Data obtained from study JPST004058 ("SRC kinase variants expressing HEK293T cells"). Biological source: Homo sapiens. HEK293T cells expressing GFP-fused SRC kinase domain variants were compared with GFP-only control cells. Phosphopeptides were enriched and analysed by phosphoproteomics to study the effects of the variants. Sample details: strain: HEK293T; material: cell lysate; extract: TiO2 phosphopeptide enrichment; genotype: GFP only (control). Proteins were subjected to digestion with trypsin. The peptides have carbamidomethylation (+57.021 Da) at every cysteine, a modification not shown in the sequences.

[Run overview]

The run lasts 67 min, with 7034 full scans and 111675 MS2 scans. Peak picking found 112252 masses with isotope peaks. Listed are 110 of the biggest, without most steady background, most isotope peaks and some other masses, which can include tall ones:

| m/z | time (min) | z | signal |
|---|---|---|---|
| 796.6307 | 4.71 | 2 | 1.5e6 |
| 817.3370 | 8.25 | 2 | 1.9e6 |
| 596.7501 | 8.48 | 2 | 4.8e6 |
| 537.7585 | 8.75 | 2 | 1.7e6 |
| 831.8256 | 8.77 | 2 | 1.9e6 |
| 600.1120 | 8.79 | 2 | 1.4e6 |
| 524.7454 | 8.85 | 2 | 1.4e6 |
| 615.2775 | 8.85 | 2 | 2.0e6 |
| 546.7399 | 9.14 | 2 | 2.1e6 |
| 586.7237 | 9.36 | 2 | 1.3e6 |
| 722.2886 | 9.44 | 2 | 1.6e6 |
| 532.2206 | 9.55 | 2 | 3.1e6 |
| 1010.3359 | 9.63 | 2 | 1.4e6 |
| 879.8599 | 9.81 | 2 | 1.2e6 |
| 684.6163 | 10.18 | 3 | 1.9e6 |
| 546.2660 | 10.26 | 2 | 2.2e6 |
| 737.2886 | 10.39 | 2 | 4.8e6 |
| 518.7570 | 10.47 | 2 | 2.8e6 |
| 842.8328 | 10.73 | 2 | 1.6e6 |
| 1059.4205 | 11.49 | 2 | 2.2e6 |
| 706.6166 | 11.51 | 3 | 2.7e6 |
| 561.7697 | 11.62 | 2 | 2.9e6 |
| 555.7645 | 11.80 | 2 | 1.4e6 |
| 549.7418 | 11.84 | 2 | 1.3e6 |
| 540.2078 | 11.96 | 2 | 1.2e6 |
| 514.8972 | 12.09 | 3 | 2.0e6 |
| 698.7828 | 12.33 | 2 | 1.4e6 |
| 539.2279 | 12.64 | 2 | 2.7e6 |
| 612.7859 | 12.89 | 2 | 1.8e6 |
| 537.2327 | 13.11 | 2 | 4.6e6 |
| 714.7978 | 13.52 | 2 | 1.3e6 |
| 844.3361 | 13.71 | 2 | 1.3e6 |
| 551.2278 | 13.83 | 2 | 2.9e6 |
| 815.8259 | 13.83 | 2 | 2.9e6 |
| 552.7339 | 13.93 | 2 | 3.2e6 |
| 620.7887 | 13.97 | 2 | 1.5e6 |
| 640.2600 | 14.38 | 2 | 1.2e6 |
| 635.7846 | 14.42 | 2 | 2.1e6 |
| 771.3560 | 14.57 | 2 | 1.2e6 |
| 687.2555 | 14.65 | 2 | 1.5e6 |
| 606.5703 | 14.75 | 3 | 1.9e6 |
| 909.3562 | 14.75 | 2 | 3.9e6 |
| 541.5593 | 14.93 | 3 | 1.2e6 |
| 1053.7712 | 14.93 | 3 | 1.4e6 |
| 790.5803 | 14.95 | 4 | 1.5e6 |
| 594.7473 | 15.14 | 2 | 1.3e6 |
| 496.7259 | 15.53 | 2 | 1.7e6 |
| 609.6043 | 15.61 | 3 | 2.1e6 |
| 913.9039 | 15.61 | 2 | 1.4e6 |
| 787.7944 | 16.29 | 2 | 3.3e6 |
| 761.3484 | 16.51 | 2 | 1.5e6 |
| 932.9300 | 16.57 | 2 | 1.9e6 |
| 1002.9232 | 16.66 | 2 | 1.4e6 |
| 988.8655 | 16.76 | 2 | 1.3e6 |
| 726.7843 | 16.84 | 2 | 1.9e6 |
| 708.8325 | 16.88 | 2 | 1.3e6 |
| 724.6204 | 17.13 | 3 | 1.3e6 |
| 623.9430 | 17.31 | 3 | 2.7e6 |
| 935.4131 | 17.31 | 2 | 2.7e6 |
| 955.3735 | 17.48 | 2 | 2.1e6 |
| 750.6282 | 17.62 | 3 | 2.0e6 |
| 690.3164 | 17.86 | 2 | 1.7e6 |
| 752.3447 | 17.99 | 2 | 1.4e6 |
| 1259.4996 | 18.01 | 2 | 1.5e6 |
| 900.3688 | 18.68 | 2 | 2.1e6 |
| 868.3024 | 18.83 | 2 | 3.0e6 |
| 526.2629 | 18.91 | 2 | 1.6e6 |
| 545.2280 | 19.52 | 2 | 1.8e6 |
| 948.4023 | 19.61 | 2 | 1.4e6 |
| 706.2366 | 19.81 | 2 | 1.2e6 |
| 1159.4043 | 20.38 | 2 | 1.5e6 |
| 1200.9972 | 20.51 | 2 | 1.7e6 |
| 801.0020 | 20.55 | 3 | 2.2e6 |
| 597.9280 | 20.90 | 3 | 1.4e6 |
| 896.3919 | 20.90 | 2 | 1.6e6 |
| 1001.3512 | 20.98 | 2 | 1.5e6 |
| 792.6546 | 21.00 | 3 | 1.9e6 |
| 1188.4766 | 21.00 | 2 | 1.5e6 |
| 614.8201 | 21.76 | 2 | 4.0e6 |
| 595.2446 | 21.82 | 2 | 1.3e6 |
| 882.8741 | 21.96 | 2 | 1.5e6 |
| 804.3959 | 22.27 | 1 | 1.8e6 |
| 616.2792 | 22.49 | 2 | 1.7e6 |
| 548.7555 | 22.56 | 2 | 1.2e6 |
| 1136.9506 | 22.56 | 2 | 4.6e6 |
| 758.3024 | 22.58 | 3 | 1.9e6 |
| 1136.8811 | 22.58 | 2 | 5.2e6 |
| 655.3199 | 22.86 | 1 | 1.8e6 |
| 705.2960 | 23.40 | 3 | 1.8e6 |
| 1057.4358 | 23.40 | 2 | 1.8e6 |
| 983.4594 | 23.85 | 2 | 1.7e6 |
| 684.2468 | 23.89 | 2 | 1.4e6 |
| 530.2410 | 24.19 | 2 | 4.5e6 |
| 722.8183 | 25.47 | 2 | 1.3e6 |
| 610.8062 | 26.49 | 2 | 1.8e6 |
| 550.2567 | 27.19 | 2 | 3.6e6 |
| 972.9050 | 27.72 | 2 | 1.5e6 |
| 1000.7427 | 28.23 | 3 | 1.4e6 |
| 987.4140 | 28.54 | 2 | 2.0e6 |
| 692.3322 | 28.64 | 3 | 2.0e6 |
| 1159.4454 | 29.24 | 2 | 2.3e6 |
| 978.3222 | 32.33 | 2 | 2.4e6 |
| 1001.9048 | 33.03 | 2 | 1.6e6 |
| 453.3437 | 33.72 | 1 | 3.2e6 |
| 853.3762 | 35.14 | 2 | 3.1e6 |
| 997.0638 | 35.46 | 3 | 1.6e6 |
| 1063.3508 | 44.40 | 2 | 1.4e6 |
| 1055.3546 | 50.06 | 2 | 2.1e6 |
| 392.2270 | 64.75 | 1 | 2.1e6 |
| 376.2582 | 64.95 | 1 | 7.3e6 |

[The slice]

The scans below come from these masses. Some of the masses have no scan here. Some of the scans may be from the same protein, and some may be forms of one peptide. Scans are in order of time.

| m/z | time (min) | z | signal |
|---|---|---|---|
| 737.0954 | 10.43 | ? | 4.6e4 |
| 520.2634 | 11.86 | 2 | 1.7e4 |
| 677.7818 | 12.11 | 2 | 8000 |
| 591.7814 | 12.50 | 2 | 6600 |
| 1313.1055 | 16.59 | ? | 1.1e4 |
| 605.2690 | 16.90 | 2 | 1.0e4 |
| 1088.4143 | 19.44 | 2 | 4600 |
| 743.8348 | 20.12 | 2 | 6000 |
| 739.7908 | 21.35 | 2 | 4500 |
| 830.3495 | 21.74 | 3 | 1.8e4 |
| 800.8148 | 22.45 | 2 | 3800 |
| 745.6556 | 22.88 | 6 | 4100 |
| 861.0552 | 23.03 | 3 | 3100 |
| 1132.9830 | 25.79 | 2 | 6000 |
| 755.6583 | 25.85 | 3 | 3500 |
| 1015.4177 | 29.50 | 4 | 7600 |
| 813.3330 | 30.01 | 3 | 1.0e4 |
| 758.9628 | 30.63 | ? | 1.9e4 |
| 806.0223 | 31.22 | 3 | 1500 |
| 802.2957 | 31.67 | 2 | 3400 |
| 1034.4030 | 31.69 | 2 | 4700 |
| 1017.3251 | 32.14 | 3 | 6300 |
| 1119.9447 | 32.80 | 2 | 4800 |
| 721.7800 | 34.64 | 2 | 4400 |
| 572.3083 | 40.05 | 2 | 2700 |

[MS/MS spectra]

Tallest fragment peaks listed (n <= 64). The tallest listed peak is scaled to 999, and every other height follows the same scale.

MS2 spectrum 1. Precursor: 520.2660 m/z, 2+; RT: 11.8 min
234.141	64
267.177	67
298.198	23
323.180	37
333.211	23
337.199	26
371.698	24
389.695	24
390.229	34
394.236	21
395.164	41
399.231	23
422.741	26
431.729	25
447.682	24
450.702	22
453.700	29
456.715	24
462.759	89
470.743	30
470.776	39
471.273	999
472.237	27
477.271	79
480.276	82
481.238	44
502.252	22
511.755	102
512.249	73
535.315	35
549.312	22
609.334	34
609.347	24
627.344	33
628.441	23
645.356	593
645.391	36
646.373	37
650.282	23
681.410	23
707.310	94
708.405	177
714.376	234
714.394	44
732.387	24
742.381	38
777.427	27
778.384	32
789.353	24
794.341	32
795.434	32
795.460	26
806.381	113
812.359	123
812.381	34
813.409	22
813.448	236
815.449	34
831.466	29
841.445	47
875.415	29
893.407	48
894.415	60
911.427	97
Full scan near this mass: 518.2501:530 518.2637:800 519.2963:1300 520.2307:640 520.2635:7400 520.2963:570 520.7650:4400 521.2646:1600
Proposed peptide: KVS(ph)PASGVSK, probability 0.99
Source protein: Transcription termination factor 2 (TTF2, Q9UNY4)
Annotated peaks:
m/z 234.141: y2
m/z 333.211: y3
m/z 390.229: y4
m/z 477.271: y5
m/z 645.356: y7
m/z 323.180: y7 2+
m/z 812.359: y8
m/z 911.427: y9
m/z 395.164: b3
m/z 650.282: b6
m/z 707.310: b7
m/z 806.381: b8
m/z 893.407: b9
m/z 627.344: y7-H2O
m/z 714.376: y8-H3PO4
m/z 794.341: y8-H2O
m/z 813.448: y9-H3PO4
m/z 394.236: b4-H3PO4
m/z 609.334: b7-H3PO4
m/z 708.405: b8-H3PO4
m/z 789.353: b8-NH3
m/z 795.434: b9-H3PO4
m/z 875.415: b9-H2O
m/z 778.384: a8
m/z 471.273: precursor-H3PO4 2+
m/z 511.755: precursor-NH3 2+

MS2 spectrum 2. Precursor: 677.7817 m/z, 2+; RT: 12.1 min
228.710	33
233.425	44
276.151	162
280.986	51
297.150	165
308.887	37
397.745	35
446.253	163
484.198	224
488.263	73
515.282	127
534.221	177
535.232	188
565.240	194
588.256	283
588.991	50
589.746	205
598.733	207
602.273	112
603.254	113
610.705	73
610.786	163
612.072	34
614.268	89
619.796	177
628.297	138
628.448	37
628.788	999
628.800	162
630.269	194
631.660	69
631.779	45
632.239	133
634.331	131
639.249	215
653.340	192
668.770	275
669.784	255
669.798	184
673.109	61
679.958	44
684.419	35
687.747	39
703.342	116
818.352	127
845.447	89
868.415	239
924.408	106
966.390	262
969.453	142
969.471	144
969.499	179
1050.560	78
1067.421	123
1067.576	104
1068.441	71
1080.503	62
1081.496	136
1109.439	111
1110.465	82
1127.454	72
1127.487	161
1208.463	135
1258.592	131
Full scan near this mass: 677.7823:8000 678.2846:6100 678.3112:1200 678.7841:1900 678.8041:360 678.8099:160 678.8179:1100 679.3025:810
Proposed peptide: ASETDTHS(ph)IGEK, probability 0.85; else ASETDT(ph)HSIGEK, probability 0.10
Source protein: BCL2/adenovirus E1B 19 kDa protein-interacting protein 3 (BNIP3, Q12983)
Annotated peaks for the first candidate:
m/z 276.151: y2
m/z 446.253: y4
m/z 966.390: y8
m/z 1067.421: y9
m/z 534.221: y9 2+
m/z 598.733: y10 2+
m/z 1208.463: b11
m/z 515.282: y5-H3PO4
m/z 868.415: y8-H3PO4
m/z 969.471: y9-H3PO4
m/z 589.746: y10-H2O 2+
m/z 924.408: b9-H3PO4
m/z 1110.465: b11-H3PO4
m/z 628.788: precursor-H3PO4 2+
m/z 668.770: precursor-H2O 2+

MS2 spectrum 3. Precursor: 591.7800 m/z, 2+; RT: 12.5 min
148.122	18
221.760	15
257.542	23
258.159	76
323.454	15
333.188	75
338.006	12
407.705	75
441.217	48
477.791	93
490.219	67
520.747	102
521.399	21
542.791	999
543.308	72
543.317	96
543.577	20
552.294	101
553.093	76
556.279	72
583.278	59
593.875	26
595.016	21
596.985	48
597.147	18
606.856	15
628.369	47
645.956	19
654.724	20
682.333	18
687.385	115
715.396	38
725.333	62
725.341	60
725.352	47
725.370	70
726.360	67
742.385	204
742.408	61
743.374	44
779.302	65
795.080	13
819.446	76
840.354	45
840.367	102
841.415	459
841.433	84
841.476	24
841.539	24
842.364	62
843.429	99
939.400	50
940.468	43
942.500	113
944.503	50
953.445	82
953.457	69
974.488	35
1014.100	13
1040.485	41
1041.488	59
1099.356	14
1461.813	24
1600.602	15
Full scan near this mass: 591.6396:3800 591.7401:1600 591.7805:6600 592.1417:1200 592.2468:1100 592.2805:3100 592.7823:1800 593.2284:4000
Proposed peptide: AASLDTRGS(ph)PK, probability 0.90; else AASLDT(ph)RGSPK, probability 0.10
Source protein: Voltage-dependent calcium channel beta subunit-associated regulatory protein (CBARP, Q8N350)
Annotated peaks for the first candidate:
m/z 725.333: y6
m/z 840.367: y7
m/z 953.445: y8
m/z 1040.485: y9
m/z 520.747: y9 2+
m/z 939.400: b9
m/z 742.385: y7-H3PO4
m/z 942.500: y9-H3PO4
m/z 841.415: b9-H3PO4
m/z 542.791: precursor-H3PO4 2+
m/z 258.159: internal TR

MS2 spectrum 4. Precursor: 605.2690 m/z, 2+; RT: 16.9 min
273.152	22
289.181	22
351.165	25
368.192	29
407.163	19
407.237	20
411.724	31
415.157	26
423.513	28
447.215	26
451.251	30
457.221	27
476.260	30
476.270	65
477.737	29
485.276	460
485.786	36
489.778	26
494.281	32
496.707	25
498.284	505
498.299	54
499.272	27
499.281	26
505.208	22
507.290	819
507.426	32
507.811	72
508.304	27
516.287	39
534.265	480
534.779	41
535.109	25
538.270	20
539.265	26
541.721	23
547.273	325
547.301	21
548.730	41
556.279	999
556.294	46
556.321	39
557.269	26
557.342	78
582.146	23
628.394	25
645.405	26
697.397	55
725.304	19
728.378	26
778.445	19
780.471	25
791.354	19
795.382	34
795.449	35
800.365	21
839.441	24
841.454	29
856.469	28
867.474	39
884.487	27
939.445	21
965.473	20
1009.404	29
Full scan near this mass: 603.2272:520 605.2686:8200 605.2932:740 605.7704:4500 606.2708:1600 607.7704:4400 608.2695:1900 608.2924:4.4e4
Proposed peptide: LSSLRAS(ph)TS(ph)K, probability 0.75; else LSSLRAS(ph)T(ph)SK, probability 0.15; else LSS(ph)LRASTS(ph)K, probability 0.05
Source protein: Small ribosomal subunit protein eS6 (RPS6, P62753)
Annotated peaks for the first candidate:
m/z 415.157: y3
m/z 582.146: y4
m/z 1009.404: y8
m/z 505.208: y8 2+
m/z 548.730: y9 2+
m/z 557.342: b5
m/z 795.382: b7
m/z 697.397: b7-H3PO4
m/z 556.279: precursor-H3PO4 2+

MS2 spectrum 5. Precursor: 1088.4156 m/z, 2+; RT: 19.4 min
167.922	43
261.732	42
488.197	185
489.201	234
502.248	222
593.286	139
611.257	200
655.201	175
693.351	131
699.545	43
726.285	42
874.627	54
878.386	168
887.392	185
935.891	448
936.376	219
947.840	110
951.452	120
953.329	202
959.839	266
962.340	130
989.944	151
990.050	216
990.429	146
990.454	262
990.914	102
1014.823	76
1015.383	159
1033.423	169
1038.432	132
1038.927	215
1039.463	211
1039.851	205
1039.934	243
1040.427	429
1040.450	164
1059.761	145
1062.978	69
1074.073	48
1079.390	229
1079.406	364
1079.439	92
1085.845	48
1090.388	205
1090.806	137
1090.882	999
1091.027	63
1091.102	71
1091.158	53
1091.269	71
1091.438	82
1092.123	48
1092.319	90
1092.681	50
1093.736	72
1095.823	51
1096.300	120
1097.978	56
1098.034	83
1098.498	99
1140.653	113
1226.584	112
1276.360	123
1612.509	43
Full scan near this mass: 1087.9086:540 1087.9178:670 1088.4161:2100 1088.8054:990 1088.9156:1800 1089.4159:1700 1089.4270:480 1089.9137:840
Proposed peptide: KEDDS(ph)S(ph)QSSTCVVDTTTR, probability 0.40; else KEDDSSQS(ph)S(ph)TCVVDTTTR, probability 0.10; else KEDDS(ph)SQS(ph)STCVVDTTTR, probability 0.05; else KEDDS(ph)SQSS(ph)TCVVDTTTR, probability 0.05
Source protein: Transmembrane protein 201 (TMEM201, Q5SNT2), if the peptide is right
Annotated peaks for the first candidate:
m/z 593.286: y5
m/z 951.452: y8
m/z 959.839: y16 2+
m/z 488.197: b4
m/z 655.201: b5
m/z 1079.406: precursor-H2O 2+

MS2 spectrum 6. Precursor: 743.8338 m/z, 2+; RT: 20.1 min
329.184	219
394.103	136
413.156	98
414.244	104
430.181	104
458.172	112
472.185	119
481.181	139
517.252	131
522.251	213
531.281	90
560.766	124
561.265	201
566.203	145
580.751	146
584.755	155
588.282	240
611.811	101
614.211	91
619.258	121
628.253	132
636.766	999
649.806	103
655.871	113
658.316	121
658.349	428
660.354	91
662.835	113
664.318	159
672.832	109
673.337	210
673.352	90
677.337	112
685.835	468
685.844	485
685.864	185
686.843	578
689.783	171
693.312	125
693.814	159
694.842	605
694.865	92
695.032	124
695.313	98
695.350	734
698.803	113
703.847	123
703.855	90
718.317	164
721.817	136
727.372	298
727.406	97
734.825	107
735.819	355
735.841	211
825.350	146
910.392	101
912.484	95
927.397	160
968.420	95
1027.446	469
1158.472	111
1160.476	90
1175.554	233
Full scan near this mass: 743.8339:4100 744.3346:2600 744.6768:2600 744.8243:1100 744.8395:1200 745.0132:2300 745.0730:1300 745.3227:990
Proposed peptide: TLNMTTS(ph)PEEKR, probability 0.99
Source protein: GMP synthase [glutamine-hydrolyzing] (GMPS, P49915)
Annotated peaks:
m/z 658.349: y5
m/z 825.350: y6
m/z 1027.446: y8
m/z 1158.472: y9
m/z 636.766: y10 2+
m/z 693.312: y11 2+
m/z 329.184: b3
m/z 561.265: b5
m/z 414.244: y3-H2O
m/z 727.372: y6-H3PO4
m/z 628.253: y10-NH3 2+
m/z 694.842: precursor-H3PO4 2+
m/z 734.825: precursor-H2O 2+
m/z 394.103: internal S(ph)PE
m/z 693.814: y11 2+ M+1

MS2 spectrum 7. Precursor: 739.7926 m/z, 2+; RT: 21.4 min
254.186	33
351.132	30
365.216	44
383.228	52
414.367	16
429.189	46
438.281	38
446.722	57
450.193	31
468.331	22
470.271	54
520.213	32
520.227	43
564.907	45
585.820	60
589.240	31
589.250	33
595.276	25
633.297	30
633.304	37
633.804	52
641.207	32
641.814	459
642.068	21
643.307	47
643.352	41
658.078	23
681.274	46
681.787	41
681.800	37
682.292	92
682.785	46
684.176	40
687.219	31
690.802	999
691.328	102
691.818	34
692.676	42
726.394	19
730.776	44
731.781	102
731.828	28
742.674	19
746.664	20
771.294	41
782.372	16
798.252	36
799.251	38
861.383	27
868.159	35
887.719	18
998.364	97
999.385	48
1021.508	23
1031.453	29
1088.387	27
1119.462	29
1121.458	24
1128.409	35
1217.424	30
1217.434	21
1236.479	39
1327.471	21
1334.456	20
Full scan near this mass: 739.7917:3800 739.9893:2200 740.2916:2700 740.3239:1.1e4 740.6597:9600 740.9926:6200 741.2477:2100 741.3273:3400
Proposed peptide: not identified

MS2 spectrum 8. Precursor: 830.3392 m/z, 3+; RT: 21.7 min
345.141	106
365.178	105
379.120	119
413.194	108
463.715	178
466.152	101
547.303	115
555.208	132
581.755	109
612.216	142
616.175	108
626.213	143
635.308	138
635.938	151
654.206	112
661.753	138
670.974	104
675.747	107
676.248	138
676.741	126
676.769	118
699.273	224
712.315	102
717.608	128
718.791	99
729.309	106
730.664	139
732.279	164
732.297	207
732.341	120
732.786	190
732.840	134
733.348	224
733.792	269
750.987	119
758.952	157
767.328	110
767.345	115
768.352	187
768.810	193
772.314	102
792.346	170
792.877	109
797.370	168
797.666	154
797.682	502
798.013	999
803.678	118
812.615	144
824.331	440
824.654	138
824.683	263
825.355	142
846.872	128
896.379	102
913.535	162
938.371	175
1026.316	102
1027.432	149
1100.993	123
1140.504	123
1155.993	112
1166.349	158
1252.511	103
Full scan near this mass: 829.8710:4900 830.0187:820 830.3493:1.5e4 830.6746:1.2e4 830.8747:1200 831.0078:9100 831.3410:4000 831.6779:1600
Proposed peptide: (pyro)-QESCS(ph)PHHPQVLAQQGSGSS(ph)PK, probability 0.50; else (pyro)-QESCS(ph)PHHPQVLAQQGSGS(ph)SPK, probability 0.15; else (pyro)-QESCS(ph)PHHPQVLAQQGS(ph)GSSPK, probability 0.10; else (pyro)-QES(ph)CSPHHPQVLAQQGSGSS(ph)PK, probability 0.05
Source protein: Zinc finger protein 687 (ZNF687, Q8N1G0)
Annotated peaks for the first candidate:
m/z 555.208: y5
m/z 699.273: y7
m/z 732.341: y14 2+
m/z 1026.316: b8
m/z 626.213: b10 2+
m/z 675.747: b11 2+
m/z 732.297: b12 2+
m/z 365.178: y8-H3PO4 2+
m/z 938.371: y9-NH3
m/z 1140.504: y21-H3PO4 2+
m/z 654.206: b6-H3PO4
m/z 1252.511: b11-H3PO4
m/z 846.872: b15-H3PO4 2+
m/z 797.682: precursor-H3PO4 3+
m/z 824.331: precursor-H2O 3+
m/z 824.654: precursor-NH3 3+
m/z 676.248: b11 2+ M+1
m/z 732.840: y14 2+ M+1
m/z 733.348: y14 2+ M+2
m/z 798.013: precursor-H3PO4 3+ M+1

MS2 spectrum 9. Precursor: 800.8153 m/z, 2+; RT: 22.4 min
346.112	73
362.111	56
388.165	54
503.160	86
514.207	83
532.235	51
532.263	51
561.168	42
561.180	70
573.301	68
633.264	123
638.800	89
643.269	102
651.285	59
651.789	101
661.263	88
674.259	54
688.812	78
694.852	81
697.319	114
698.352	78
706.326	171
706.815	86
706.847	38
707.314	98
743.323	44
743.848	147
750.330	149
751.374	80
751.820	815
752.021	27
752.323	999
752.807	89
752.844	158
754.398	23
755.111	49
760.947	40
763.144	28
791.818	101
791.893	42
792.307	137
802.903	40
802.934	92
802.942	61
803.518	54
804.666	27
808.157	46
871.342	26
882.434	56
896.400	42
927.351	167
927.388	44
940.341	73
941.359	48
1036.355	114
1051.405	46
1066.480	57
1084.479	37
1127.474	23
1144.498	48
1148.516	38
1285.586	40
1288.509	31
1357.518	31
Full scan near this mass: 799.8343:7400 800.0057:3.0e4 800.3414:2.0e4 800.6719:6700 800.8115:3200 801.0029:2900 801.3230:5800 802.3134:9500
Proposed peptide: GGSCGLEHELSCS(ph)K, probability 0.85; else GGSCGLEHELS(ph)CSK, probability 0.05
Source protein: Protein phosphatase 1 regulatory subunit 37 (PPP1R37, O75864)
Annotated peaks for the first candidate:
m/z 561.180: y4
m/z 674.259: y5
m/z 940.341: y7
m/z 362.111: b4
m/z 661.263: b7
m/z 927.351: b9
m/z 1127.474: b11
m/z 1051.405: y8-H2O
m/z 651.285: y11-H3PO4 2+
m/z 514.207: b6-H2O
m/z 633.264: a7
m/z 751.820: precursor-H3PO4 2+
m/z 791.818: precursor-H2O 2+
m/z 792.307: precursor-NH3 2+
m/z 752.323: precursor-H3PO4 2+ M+1

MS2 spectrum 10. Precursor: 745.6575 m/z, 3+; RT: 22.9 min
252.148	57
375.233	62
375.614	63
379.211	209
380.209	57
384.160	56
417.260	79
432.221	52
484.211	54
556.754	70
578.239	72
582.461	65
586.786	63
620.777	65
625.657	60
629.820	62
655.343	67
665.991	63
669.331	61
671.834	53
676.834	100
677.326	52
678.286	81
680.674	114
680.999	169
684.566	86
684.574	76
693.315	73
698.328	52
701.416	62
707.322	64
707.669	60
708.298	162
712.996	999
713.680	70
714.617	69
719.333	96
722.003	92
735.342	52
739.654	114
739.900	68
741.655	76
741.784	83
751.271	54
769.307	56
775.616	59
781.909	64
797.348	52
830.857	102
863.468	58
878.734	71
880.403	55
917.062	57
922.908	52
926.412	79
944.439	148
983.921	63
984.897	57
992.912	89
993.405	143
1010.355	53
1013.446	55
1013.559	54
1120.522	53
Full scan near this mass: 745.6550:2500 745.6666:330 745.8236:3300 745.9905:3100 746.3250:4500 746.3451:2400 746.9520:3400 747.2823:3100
Proposed peptide: LHQVVETS(ph)HEDLPAS(ph)QER, probability 0.70; else LHQVVET(ph)SHEDLPAS(ph)QER, probability 0.20
Source protein: Mitotic checkpoint serine/threonine-protein kinase BUB1 (BUB1, O43683)
Annotated peaks for the first candidate:
m/z 432.221: y3
m/z 384.160: y6 2+
m/z 880.403: y7
m/z 992.912: y16 2+
m/z 379.211: b3
m/z 620.777: b10 2+
m/z 678.286: b11 2+
m/z 669.331: y6-H3PO4
m/z 983.921: y16-H2O 2+
m/z 712.996: precursor-H3PO4 3+
m/z 739.654: precursor-H2O 3+
m/z 993.405: y16 2+ M+1

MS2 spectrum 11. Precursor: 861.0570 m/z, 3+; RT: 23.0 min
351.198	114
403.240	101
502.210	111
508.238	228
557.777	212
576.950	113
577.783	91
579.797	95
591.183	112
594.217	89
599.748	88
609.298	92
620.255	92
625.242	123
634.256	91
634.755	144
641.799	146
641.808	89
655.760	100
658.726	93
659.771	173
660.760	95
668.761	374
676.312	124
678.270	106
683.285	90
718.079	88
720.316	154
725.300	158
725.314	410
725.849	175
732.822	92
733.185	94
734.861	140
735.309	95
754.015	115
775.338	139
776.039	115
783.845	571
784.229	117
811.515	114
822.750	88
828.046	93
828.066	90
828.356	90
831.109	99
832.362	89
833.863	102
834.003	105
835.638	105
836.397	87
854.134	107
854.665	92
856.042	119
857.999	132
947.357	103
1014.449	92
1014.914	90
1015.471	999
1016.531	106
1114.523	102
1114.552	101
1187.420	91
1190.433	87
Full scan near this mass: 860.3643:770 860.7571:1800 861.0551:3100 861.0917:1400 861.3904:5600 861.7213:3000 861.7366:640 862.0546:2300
Proposed peptide: EAAEQAERSQS(ph)SIVPEEEQAANK, probability 0.30; else EAAEQAERS(ph)QSSIVPEEEQAANK, probability 0.25; else EAAEQAERSQSS(ph)IVPEEEQAANK, probability 0.10
Source protein: SWI/SNF-related matrix-associated actin-dependent regulator of chromatin subfamily E member 1 (SMARCE1, Q969G3), if the peptide is right
Annotated peaks for the first candidate:
m/z 1015.471: y9
m/z 508.238: y9 2+
m/z 1114.523: y10
m/z 557.777: y10 2+
m/z 634.256: b11 2+
m/z 783.845: b14 2+
m/z 832.362: b15 2+
m/z 732.822: y13-NH3 2+
m/z 625.242: b11-H2O 2+
m/z 668.761: b12-H2O 2+
m/z 725.300: b13-H2O 2+
m/z 734.861: b14-H3PO4 2+
m/z 775.338: b14-NH3 2+

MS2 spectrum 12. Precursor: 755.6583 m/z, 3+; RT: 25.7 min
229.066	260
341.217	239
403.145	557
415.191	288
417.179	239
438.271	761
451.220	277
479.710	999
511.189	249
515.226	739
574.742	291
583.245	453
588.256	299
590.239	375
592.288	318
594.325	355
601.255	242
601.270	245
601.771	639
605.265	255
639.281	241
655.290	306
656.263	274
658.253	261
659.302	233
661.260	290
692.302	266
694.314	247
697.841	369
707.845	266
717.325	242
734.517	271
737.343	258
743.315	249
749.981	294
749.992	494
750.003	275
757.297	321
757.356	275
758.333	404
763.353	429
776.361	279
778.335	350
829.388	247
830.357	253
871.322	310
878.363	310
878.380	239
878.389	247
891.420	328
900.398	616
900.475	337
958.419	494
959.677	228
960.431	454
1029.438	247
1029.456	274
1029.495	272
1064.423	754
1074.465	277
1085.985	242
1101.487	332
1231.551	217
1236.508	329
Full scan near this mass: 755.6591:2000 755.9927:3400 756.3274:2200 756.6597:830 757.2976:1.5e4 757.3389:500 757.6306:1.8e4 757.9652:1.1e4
Proposed peptide: (ac)-SDEREVAEAATGEDASS(ph)PPPK, probability 0.90; else (ac)-SDEREVAEAATGEDAS(ph)SPPPK, probability 0.05
Source protein: Synaptic vesicle membrane protein VAT-1 homolog (VAT1, Q99536)
Annotated peaks for the first candidate:
m/z 341.217: y3
m/z 438.271: y4
m/z 605.265: y5
m/z 692.302: y6
m/z 763.353: y7
m/z 878.363: y8
m/z 1064.423: y10
m/z 583.245: y11 2+
m/z 1236.508: y12
m/z 758.333: b6
m/z 415.191: b7 2+
m/z 958.419: b8
m/z 479.710: b8 2+
m/z 1029.456: b9
m/z 515.226: b9 2+
m/z 601.270: b11 2+
m/z 694.314: b13 2+
m/z 594.325: y6-H3PO4
m/z 743.315: b14-NH3 2+
m/z 778.335: b15-H2O 2+
m/z 749.981: precursor-NH3 3+
m/z 403.145: internal TGED

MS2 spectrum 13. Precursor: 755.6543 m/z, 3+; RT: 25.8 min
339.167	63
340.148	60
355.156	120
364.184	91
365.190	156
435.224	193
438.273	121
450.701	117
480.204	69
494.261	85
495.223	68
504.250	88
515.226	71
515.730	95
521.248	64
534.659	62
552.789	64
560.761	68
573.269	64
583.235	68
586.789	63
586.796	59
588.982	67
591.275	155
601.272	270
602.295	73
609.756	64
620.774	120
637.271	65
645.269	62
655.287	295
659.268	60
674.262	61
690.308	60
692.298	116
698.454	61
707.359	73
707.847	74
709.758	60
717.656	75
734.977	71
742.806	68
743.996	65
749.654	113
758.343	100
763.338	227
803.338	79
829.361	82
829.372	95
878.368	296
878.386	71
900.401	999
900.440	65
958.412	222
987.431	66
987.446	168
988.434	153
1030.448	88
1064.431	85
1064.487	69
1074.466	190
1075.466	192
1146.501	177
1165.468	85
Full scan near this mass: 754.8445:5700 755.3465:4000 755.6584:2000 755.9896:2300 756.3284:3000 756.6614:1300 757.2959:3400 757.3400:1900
The same precursor as scan 12 and at about the same time. Shared peaks include scan 12's b9 2+, b11 2+, y4, y6, y7, y8, y10 and y11 2+.
Proposed peptide: (ac)-SDEREVAEAATGEDASS(ph)PPPK, probability 0.85; else (ac)-SDEREVAEAATGEDAS(ph)SPPPK, probability 0.15
Source protein: Synaptic vesicle membrane protein VAT-1 homolog (VAT1, Q99536)
Annotated peaks for the first candidate:
m/z 438.273: y4
m/z 692.298: y6
m/z 763.338: y7
m/z 878.368: y8
m/z 1064.431: y10
m/z 1165.468: y11
m/z 583.235: y11 2+
m/z 659.268: b5
m/z 758.343: b6
m/z 829.372: b7
m/z 958.412: b8
m/z 515.226: b9 2+
m/z 601.272: b11 2+
m/z 609.756: y12-H2O 2+
m/z 645.269: y13-H2O 2+
m/z 620.774: b12-H2O 2+
m/z 742.806: b14-H2O 2+
m/z 749.654: precursor-H2O 3+

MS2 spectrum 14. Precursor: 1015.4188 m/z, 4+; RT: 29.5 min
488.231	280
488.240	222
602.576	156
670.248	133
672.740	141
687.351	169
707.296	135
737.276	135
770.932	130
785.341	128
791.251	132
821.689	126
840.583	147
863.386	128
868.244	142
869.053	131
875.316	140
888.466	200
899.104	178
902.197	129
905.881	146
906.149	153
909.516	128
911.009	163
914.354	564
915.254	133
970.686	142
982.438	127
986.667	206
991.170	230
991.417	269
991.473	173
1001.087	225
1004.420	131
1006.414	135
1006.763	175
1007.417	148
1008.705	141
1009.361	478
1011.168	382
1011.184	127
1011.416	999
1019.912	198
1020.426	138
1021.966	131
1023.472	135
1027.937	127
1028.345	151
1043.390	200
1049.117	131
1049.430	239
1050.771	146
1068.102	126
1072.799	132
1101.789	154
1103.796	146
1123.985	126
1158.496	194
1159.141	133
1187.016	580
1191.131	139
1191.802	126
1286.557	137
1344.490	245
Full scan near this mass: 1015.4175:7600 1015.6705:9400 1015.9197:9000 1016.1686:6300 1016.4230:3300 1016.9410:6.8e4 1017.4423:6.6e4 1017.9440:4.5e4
Proposed peptide: no confident match

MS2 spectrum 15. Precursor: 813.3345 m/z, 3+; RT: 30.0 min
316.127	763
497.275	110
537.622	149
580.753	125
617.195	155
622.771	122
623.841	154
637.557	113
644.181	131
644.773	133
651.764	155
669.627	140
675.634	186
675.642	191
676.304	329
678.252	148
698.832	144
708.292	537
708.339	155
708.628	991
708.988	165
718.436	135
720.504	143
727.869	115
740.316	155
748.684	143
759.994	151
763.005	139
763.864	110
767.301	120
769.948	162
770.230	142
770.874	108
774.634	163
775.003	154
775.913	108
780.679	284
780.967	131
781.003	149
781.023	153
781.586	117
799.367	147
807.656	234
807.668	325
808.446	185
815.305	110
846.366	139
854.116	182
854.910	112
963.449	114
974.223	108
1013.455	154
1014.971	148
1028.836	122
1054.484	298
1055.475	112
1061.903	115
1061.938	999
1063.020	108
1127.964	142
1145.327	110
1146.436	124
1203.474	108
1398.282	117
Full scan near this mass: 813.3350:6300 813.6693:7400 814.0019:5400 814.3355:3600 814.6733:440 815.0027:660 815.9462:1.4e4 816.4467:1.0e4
Proposed peptide: WEPGSVRHST(ph)S(ph)PASSEYSWK, probability 0.20; else WEPGSVRHS(ph)TS(ph)PASSEYSWK, probability 0.20; else WEPGS(ph)VRHSTS(ph)PASSEYSWK, probability 0.15
Source protein: Tetratricopeptide repeat protein 14 (TTC14, Q96N46), if the peptide is right
Annotated peaks for the first candidate:
m/z 799.367: y6
m/z 1054.484: y9
m/z 1061.938: y18 2+
m/z 708.292: y18 3+
m/z 316.127: b2
m/z 1146.436: b19 2+
m/z 1203.474: y10-H2O
m/z 780.679: precursor-H3PO4 3+
m/z 807.656: precursor-NH3 3+
m/z 708.628: y18 3+ M+1

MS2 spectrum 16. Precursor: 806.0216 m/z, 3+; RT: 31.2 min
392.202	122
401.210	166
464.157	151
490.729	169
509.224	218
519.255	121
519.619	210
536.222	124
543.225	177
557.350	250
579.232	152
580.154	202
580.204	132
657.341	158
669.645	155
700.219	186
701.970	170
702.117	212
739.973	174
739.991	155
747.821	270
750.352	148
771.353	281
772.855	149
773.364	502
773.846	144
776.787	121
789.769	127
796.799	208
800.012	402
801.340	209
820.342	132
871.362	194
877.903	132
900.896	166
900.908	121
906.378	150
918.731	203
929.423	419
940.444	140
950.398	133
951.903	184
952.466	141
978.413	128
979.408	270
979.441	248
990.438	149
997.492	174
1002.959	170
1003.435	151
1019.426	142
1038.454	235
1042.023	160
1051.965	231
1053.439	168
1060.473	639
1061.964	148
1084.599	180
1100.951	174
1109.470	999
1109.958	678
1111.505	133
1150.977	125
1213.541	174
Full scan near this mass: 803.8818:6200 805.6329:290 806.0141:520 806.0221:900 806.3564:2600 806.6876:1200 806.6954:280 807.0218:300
Proposed peptide: VVDFGSATYDDEHHS(ph)TLVSTR, probability 0.50; else VVDFGSATYDDEHHSTLVS(ph)TR, probability 0.20; else VVDFGSATYDDEHHST(ph)LVSTR, probability 0.15; else VVDFGSATYDDEHHSTLVST(ph)R, probability 0.05
Source protein: Dual specificity protein kinase CLK1 (CLK1, P49759) (or a close relative)
Annotated peaks for the first candidate:
m/z 490.729: y8 2+
m/z 820.342: y13 2+
m/z 906.378: y15 2+
m/z 978.413: y17 2+
m/z 1051.965: y18 2+
m/z 1109.470: y19 2+
m/z 739.973: y19 3+
m/z 940.444: b9
m/z 557.350: y5-H2O
m/z 771.353: y13-H3PO4 2+
m/z 900.908: y16-H3PO4 2+
m/z 929.423: y17-H3PO4 2+
m/z 1002.959: y18-H3PO4 2+
m/z 1060.473: y19-H3PO4 2+
m/z 1100.951: y19-NH3 2+
m/z 773.364: precursor-H3PO4 3+
m/z 800.012: precursor-H2O 3+

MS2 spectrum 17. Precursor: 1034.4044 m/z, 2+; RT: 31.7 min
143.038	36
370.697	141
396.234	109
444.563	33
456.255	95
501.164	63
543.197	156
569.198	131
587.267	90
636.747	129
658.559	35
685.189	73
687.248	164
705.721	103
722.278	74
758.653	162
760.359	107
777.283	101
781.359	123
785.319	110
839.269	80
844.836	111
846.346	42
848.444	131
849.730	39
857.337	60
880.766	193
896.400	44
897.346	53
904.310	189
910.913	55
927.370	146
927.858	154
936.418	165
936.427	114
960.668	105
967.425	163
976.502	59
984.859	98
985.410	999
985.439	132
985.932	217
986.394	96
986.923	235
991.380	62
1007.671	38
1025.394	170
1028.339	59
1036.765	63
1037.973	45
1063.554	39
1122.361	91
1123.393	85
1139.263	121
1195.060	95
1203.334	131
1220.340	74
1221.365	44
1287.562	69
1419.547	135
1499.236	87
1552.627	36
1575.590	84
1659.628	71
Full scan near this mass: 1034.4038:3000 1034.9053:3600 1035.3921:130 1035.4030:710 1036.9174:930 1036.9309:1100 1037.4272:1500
Proposed peptide: S(ph)QDADSPGSS(ph)GAPENLTFK, probability 0.15; else S(ph)QDADSPGS(ph)SGAPENLTFK, probability 0.15; else S(ph)QDADS(ph)PGSSGAPENLTFK, probability 0.10; else SQDADS(ph)PGSS(ph)GAPENLTFK, probability 0.05
Source protein: Afadin (AFDN, P55196), if the peptide is right
Annotated peaks for the first candidate:
m/z 848.444: y7
m/z 976.502: y9
m/z 1287.562: y12
m/z 1220.340: b12
m/z 785.319: y15-NH3 2+
m/z 1122.361: b12-H3PO4
m/z 1203.334: b12-NH3
m/z 1575.590: b16-H3PO4
m/z 985.410: precursor-H3PO4 2+
m/z 1025.394: precursor-H2O 2+

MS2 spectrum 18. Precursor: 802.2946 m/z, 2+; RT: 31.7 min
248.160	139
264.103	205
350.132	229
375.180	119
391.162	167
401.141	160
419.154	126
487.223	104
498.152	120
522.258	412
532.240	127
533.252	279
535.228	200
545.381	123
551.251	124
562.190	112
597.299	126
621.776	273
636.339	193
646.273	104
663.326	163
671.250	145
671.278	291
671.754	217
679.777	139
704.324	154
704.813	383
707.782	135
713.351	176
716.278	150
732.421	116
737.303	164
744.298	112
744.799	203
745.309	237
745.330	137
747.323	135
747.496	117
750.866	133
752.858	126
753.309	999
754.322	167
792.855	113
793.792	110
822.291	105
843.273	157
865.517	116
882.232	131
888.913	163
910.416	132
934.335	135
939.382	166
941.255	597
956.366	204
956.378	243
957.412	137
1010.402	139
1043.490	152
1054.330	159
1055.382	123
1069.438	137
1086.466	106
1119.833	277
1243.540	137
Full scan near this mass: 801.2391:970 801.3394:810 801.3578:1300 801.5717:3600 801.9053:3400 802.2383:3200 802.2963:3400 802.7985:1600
Proposed peptide: FDSSLLS(ph)S(ph)DDETK, probability 0.55; else FDSSLLSS(ph)DDET(ph)K, probability 0.30; else FDSSLLS(ph)SDDET(ph)K, probability 0.10
Source protein: DNA excision repair protein ERCC-5 (ERCC5, P28715)
Annotated peaks for the first candidate:
m/z 248.160: y2
m/z 941.255: y7
m/z 1054.330: y8
m/z 671.250: y11 2+
m/z 350.132: b3
m/z 663.326: b6
m/z 843.273: y7-H3PO4
m/z 956.366: y8-H3PO4
m/z 1069.438: y9-H3PO4
m/z 535.228: y9-H3PO4 2+
m/z 679.777: y12-H3PO4 2+
m/z 419.154: b4-H2O
m/z 532.240: b5-H2O
m/z 753.309: precursor-H3PO4 2+
m/z 793.792: precursor-NH3 2+
m/z 671.754: y11 2+ M+1

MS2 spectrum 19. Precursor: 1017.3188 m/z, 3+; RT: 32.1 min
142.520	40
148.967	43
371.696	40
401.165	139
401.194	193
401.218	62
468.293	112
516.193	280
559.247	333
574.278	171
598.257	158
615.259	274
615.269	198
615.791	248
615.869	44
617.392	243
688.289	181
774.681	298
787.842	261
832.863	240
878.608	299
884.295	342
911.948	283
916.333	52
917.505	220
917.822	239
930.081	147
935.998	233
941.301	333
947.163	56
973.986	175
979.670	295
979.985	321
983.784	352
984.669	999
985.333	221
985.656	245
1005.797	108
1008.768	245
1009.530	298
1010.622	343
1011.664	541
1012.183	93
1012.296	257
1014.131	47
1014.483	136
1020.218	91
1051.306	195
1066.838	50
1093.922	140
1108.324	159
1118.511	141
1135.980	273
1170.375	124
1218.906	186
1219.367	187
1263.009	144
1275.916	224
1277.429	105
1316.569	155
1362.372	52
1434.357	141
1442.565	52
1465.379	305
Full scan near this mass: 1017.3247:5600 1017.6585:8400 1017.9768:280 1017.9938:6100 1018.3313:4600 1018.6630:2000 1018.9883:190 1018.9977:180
Proposed peptide: no reliable match

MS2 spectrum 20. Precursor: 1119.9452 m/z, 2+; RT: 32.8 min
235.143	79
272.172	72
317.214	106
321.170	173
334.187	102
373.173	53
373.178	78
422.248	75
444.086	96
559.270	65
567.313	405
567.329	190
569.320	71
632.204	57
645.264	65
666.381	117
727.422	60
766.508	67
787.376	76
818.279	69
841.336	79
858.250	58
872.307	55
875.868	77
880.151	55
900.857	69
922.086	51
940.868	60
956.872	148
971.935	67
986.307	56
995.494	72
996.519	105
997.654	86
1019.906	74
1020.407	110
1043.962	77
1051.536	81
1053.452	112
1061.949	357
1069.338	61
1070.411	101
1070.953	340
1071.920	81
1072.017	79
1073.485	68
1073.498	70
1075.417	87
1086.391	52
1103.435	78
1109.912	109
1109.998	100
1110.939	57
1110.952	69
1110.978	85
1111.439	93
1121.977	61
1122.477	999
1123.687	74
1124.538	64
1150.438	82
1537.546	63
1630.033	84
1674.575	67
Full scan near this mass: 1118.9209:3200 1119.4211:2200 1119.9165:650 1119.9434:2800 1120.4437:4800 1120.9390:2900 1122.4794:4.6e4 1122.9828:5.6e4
Proposed peptide: EAATS(ph)SDDEEEDDVVFVSSK, probability 0.45; else EAATSS(ph)DDEEEDDVVFVSSK, probability 0.35
Source protein: Transcription termination factor 2 (TTF2, Q9UNY4)
Annotated peaks for the first candidate:
m/z 567.313: y5
m/z 666.381: y6
m/z 995.494: y9
m/z 1124.538: y10
m/z 1019.906: y18 2+
m/z 373.173: b4
m/z 986.307: b9
m/z 1070.953: precursor-H3PO4 2+
m/z 1110.939: precursor-H2O 2+
m/z 1111.439: precursor-NH3 2+
m/z 1020.407: y18 2+ M+1

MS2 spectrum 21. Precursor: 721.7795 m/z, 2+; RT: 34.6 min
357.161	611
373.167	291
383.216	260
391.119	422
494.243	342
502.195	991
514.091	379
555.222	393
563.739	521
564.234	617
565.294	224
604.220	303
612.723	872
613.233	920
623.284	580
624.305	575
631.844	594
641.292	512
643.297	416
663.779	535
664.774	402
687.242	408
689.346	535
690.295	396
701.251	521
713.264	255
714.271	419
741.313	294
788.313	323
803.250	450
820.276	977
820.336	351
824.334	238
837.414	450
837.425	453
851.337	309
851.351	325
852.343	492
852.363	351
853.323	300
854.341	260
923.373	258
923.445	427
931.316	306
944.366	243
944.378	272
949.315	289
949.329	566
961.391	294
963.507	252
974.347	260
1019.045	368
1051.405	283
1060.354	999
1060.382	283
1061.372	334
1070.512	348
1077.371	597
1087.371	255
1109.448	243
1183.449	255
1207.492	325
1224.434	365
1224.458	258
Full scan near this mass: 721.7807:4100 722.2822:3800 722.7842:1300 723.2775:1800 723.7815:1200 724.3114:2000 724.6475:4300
Proposed peptide: FAFQEDDS(ph)FEK, probability 0.99
Source protein: Mitochondrial fission regulator 2 (MTFR2, Q6P444)
Annotated peaks:
m/z 820.276: y6
m/z 949.315: y7
m/z 1077.371: y8
m/z 1224.434: y9
m/z 612.723: y9 2+
m/z 494.243: b4
m/z 623.284: b5
m/z 853.323: b7
m/z 687.242: y5-H2O
m/z 803.250: y6-NH3
m/z 851.337: y7-H3PO4
m/z 931.316: y7-H2O
m/z 1060.354: y8-NH3
m/z 563.739: y9-H3PO4 2+
m/z 604.220: y9-NH3 2+
m/z 713.264: precursor-NH3 2+

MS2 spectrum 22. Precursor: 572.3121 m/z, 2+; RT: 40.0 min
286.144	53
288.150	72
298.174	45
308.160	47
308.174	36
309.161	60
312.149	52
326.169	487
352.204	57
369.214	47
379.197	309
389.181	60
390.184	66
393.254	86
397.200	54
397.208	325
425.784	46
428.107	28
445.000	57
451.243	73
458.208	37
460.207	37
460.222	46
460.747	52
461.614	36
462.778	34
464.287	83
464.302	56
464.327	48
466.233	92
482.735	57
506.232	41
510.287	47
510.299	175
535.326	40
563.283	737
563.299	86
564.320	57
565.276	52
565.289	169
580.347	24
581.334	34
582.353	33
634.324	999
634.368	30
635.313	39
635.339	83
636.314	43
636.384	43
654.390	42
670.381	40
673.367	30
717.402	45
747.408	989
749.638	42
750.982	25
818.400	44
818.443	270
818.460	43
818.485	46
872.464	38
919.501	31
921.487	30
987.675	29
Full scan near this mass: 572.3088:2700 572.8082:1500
Proposed peptide: no reliable match

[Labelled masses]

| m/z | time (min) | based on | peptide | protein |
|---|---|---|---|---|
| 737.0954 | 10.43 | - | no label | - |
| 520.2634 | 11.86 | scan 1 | KVS(ph)PASGVSK | TTF2 |
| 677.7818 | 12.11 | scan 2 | ASETDTHS(ph)IGEK (site uncertain) | BNIP3 |
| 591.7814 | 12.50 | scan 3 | AASLDTRGS(ph)PK (site uncertain) | CBARP |
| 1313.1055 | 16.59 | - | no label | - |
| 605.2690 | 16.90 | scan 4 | LSSLRAS(ph)TS(ph)K (site uncertain) | RPS6 |
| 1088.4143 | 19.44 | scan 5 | KEDDS(ph)S(ph)QSSTCVVDTTTR (only a guess) | TMEM201, if the peptide is right |
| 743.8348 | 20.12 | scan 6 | TLNMTTS(ph)PEEKR | GMPS |
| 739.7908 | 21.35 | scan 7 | no label | - |
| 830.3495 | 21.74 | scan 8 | (pyro)-QESCS(ph)PHHPQVLAQQGSGSS(ph)PK (site uncertain) | ZNF687 |
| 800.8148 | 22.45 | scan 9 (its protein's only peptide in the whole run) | GGSCGLEHELSCS(ph)K (site uncertain) | PPP1R37 (rests on one peptide) |
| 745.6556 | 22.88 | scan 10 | LHQVVETS(ph)HEDLPAS(ph)QER (site uncertain) | BUB1 |
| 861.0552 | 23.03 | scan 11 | EAAEQAERSQS(ph)SIVPEEEQAANK (only a guess) | SMARCE1, if the peptide is right |
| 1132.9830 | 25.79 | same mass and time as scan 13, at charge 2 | (ac)-SDEREVAEAATGEDASS(ph)PPPK (site uncertain) | VAT1 |
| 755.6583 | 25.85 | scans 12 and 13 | (ac)-SDEREVAEAATGEDASS(ph)PPPK (site uncertain) | VAT1 |
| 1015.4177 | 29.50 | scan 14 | no label | - |
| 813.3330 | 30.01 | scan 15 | WEPGSVRHST(ph)S(ph)PASSEYSWK (only a guess) | TTC14, if the peptide is right |
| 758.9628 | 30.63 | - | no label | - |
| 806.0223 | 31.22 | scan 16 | VVDFGSATYDDEHHS(ph)TLVSTR (site uncertain) | CLK1 (or a close relative) |
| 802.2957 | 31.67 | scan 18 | FDSSLLS(ph)S(ph)DDETK (site uncertain) | ERCC5 |
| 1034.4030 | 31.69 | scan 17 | S(ph)QDADSPGSS(ph)GAPENLTFK (only a guess) | AFDN, if the peptide is right |
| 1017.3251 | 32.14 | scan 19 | no label | - |
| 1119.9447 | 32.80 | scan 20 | EAATS(ph)SDDEEEDDVVFVSSK (site uncertain) | TTF2 |
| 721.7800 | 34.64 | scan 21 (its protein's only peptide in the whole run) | FAFQEDDS(ph)FEK | MTFR2 (rests on one peptide) |
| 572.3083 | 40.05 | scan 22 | no label | - |

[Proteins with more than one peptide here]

- Scans 1 and 20: 2 peptides of Transcription termination factor 2 (TTF2, Q9UNY4). These scans cover residues 346-365 and 394-403 of its 1162 residues.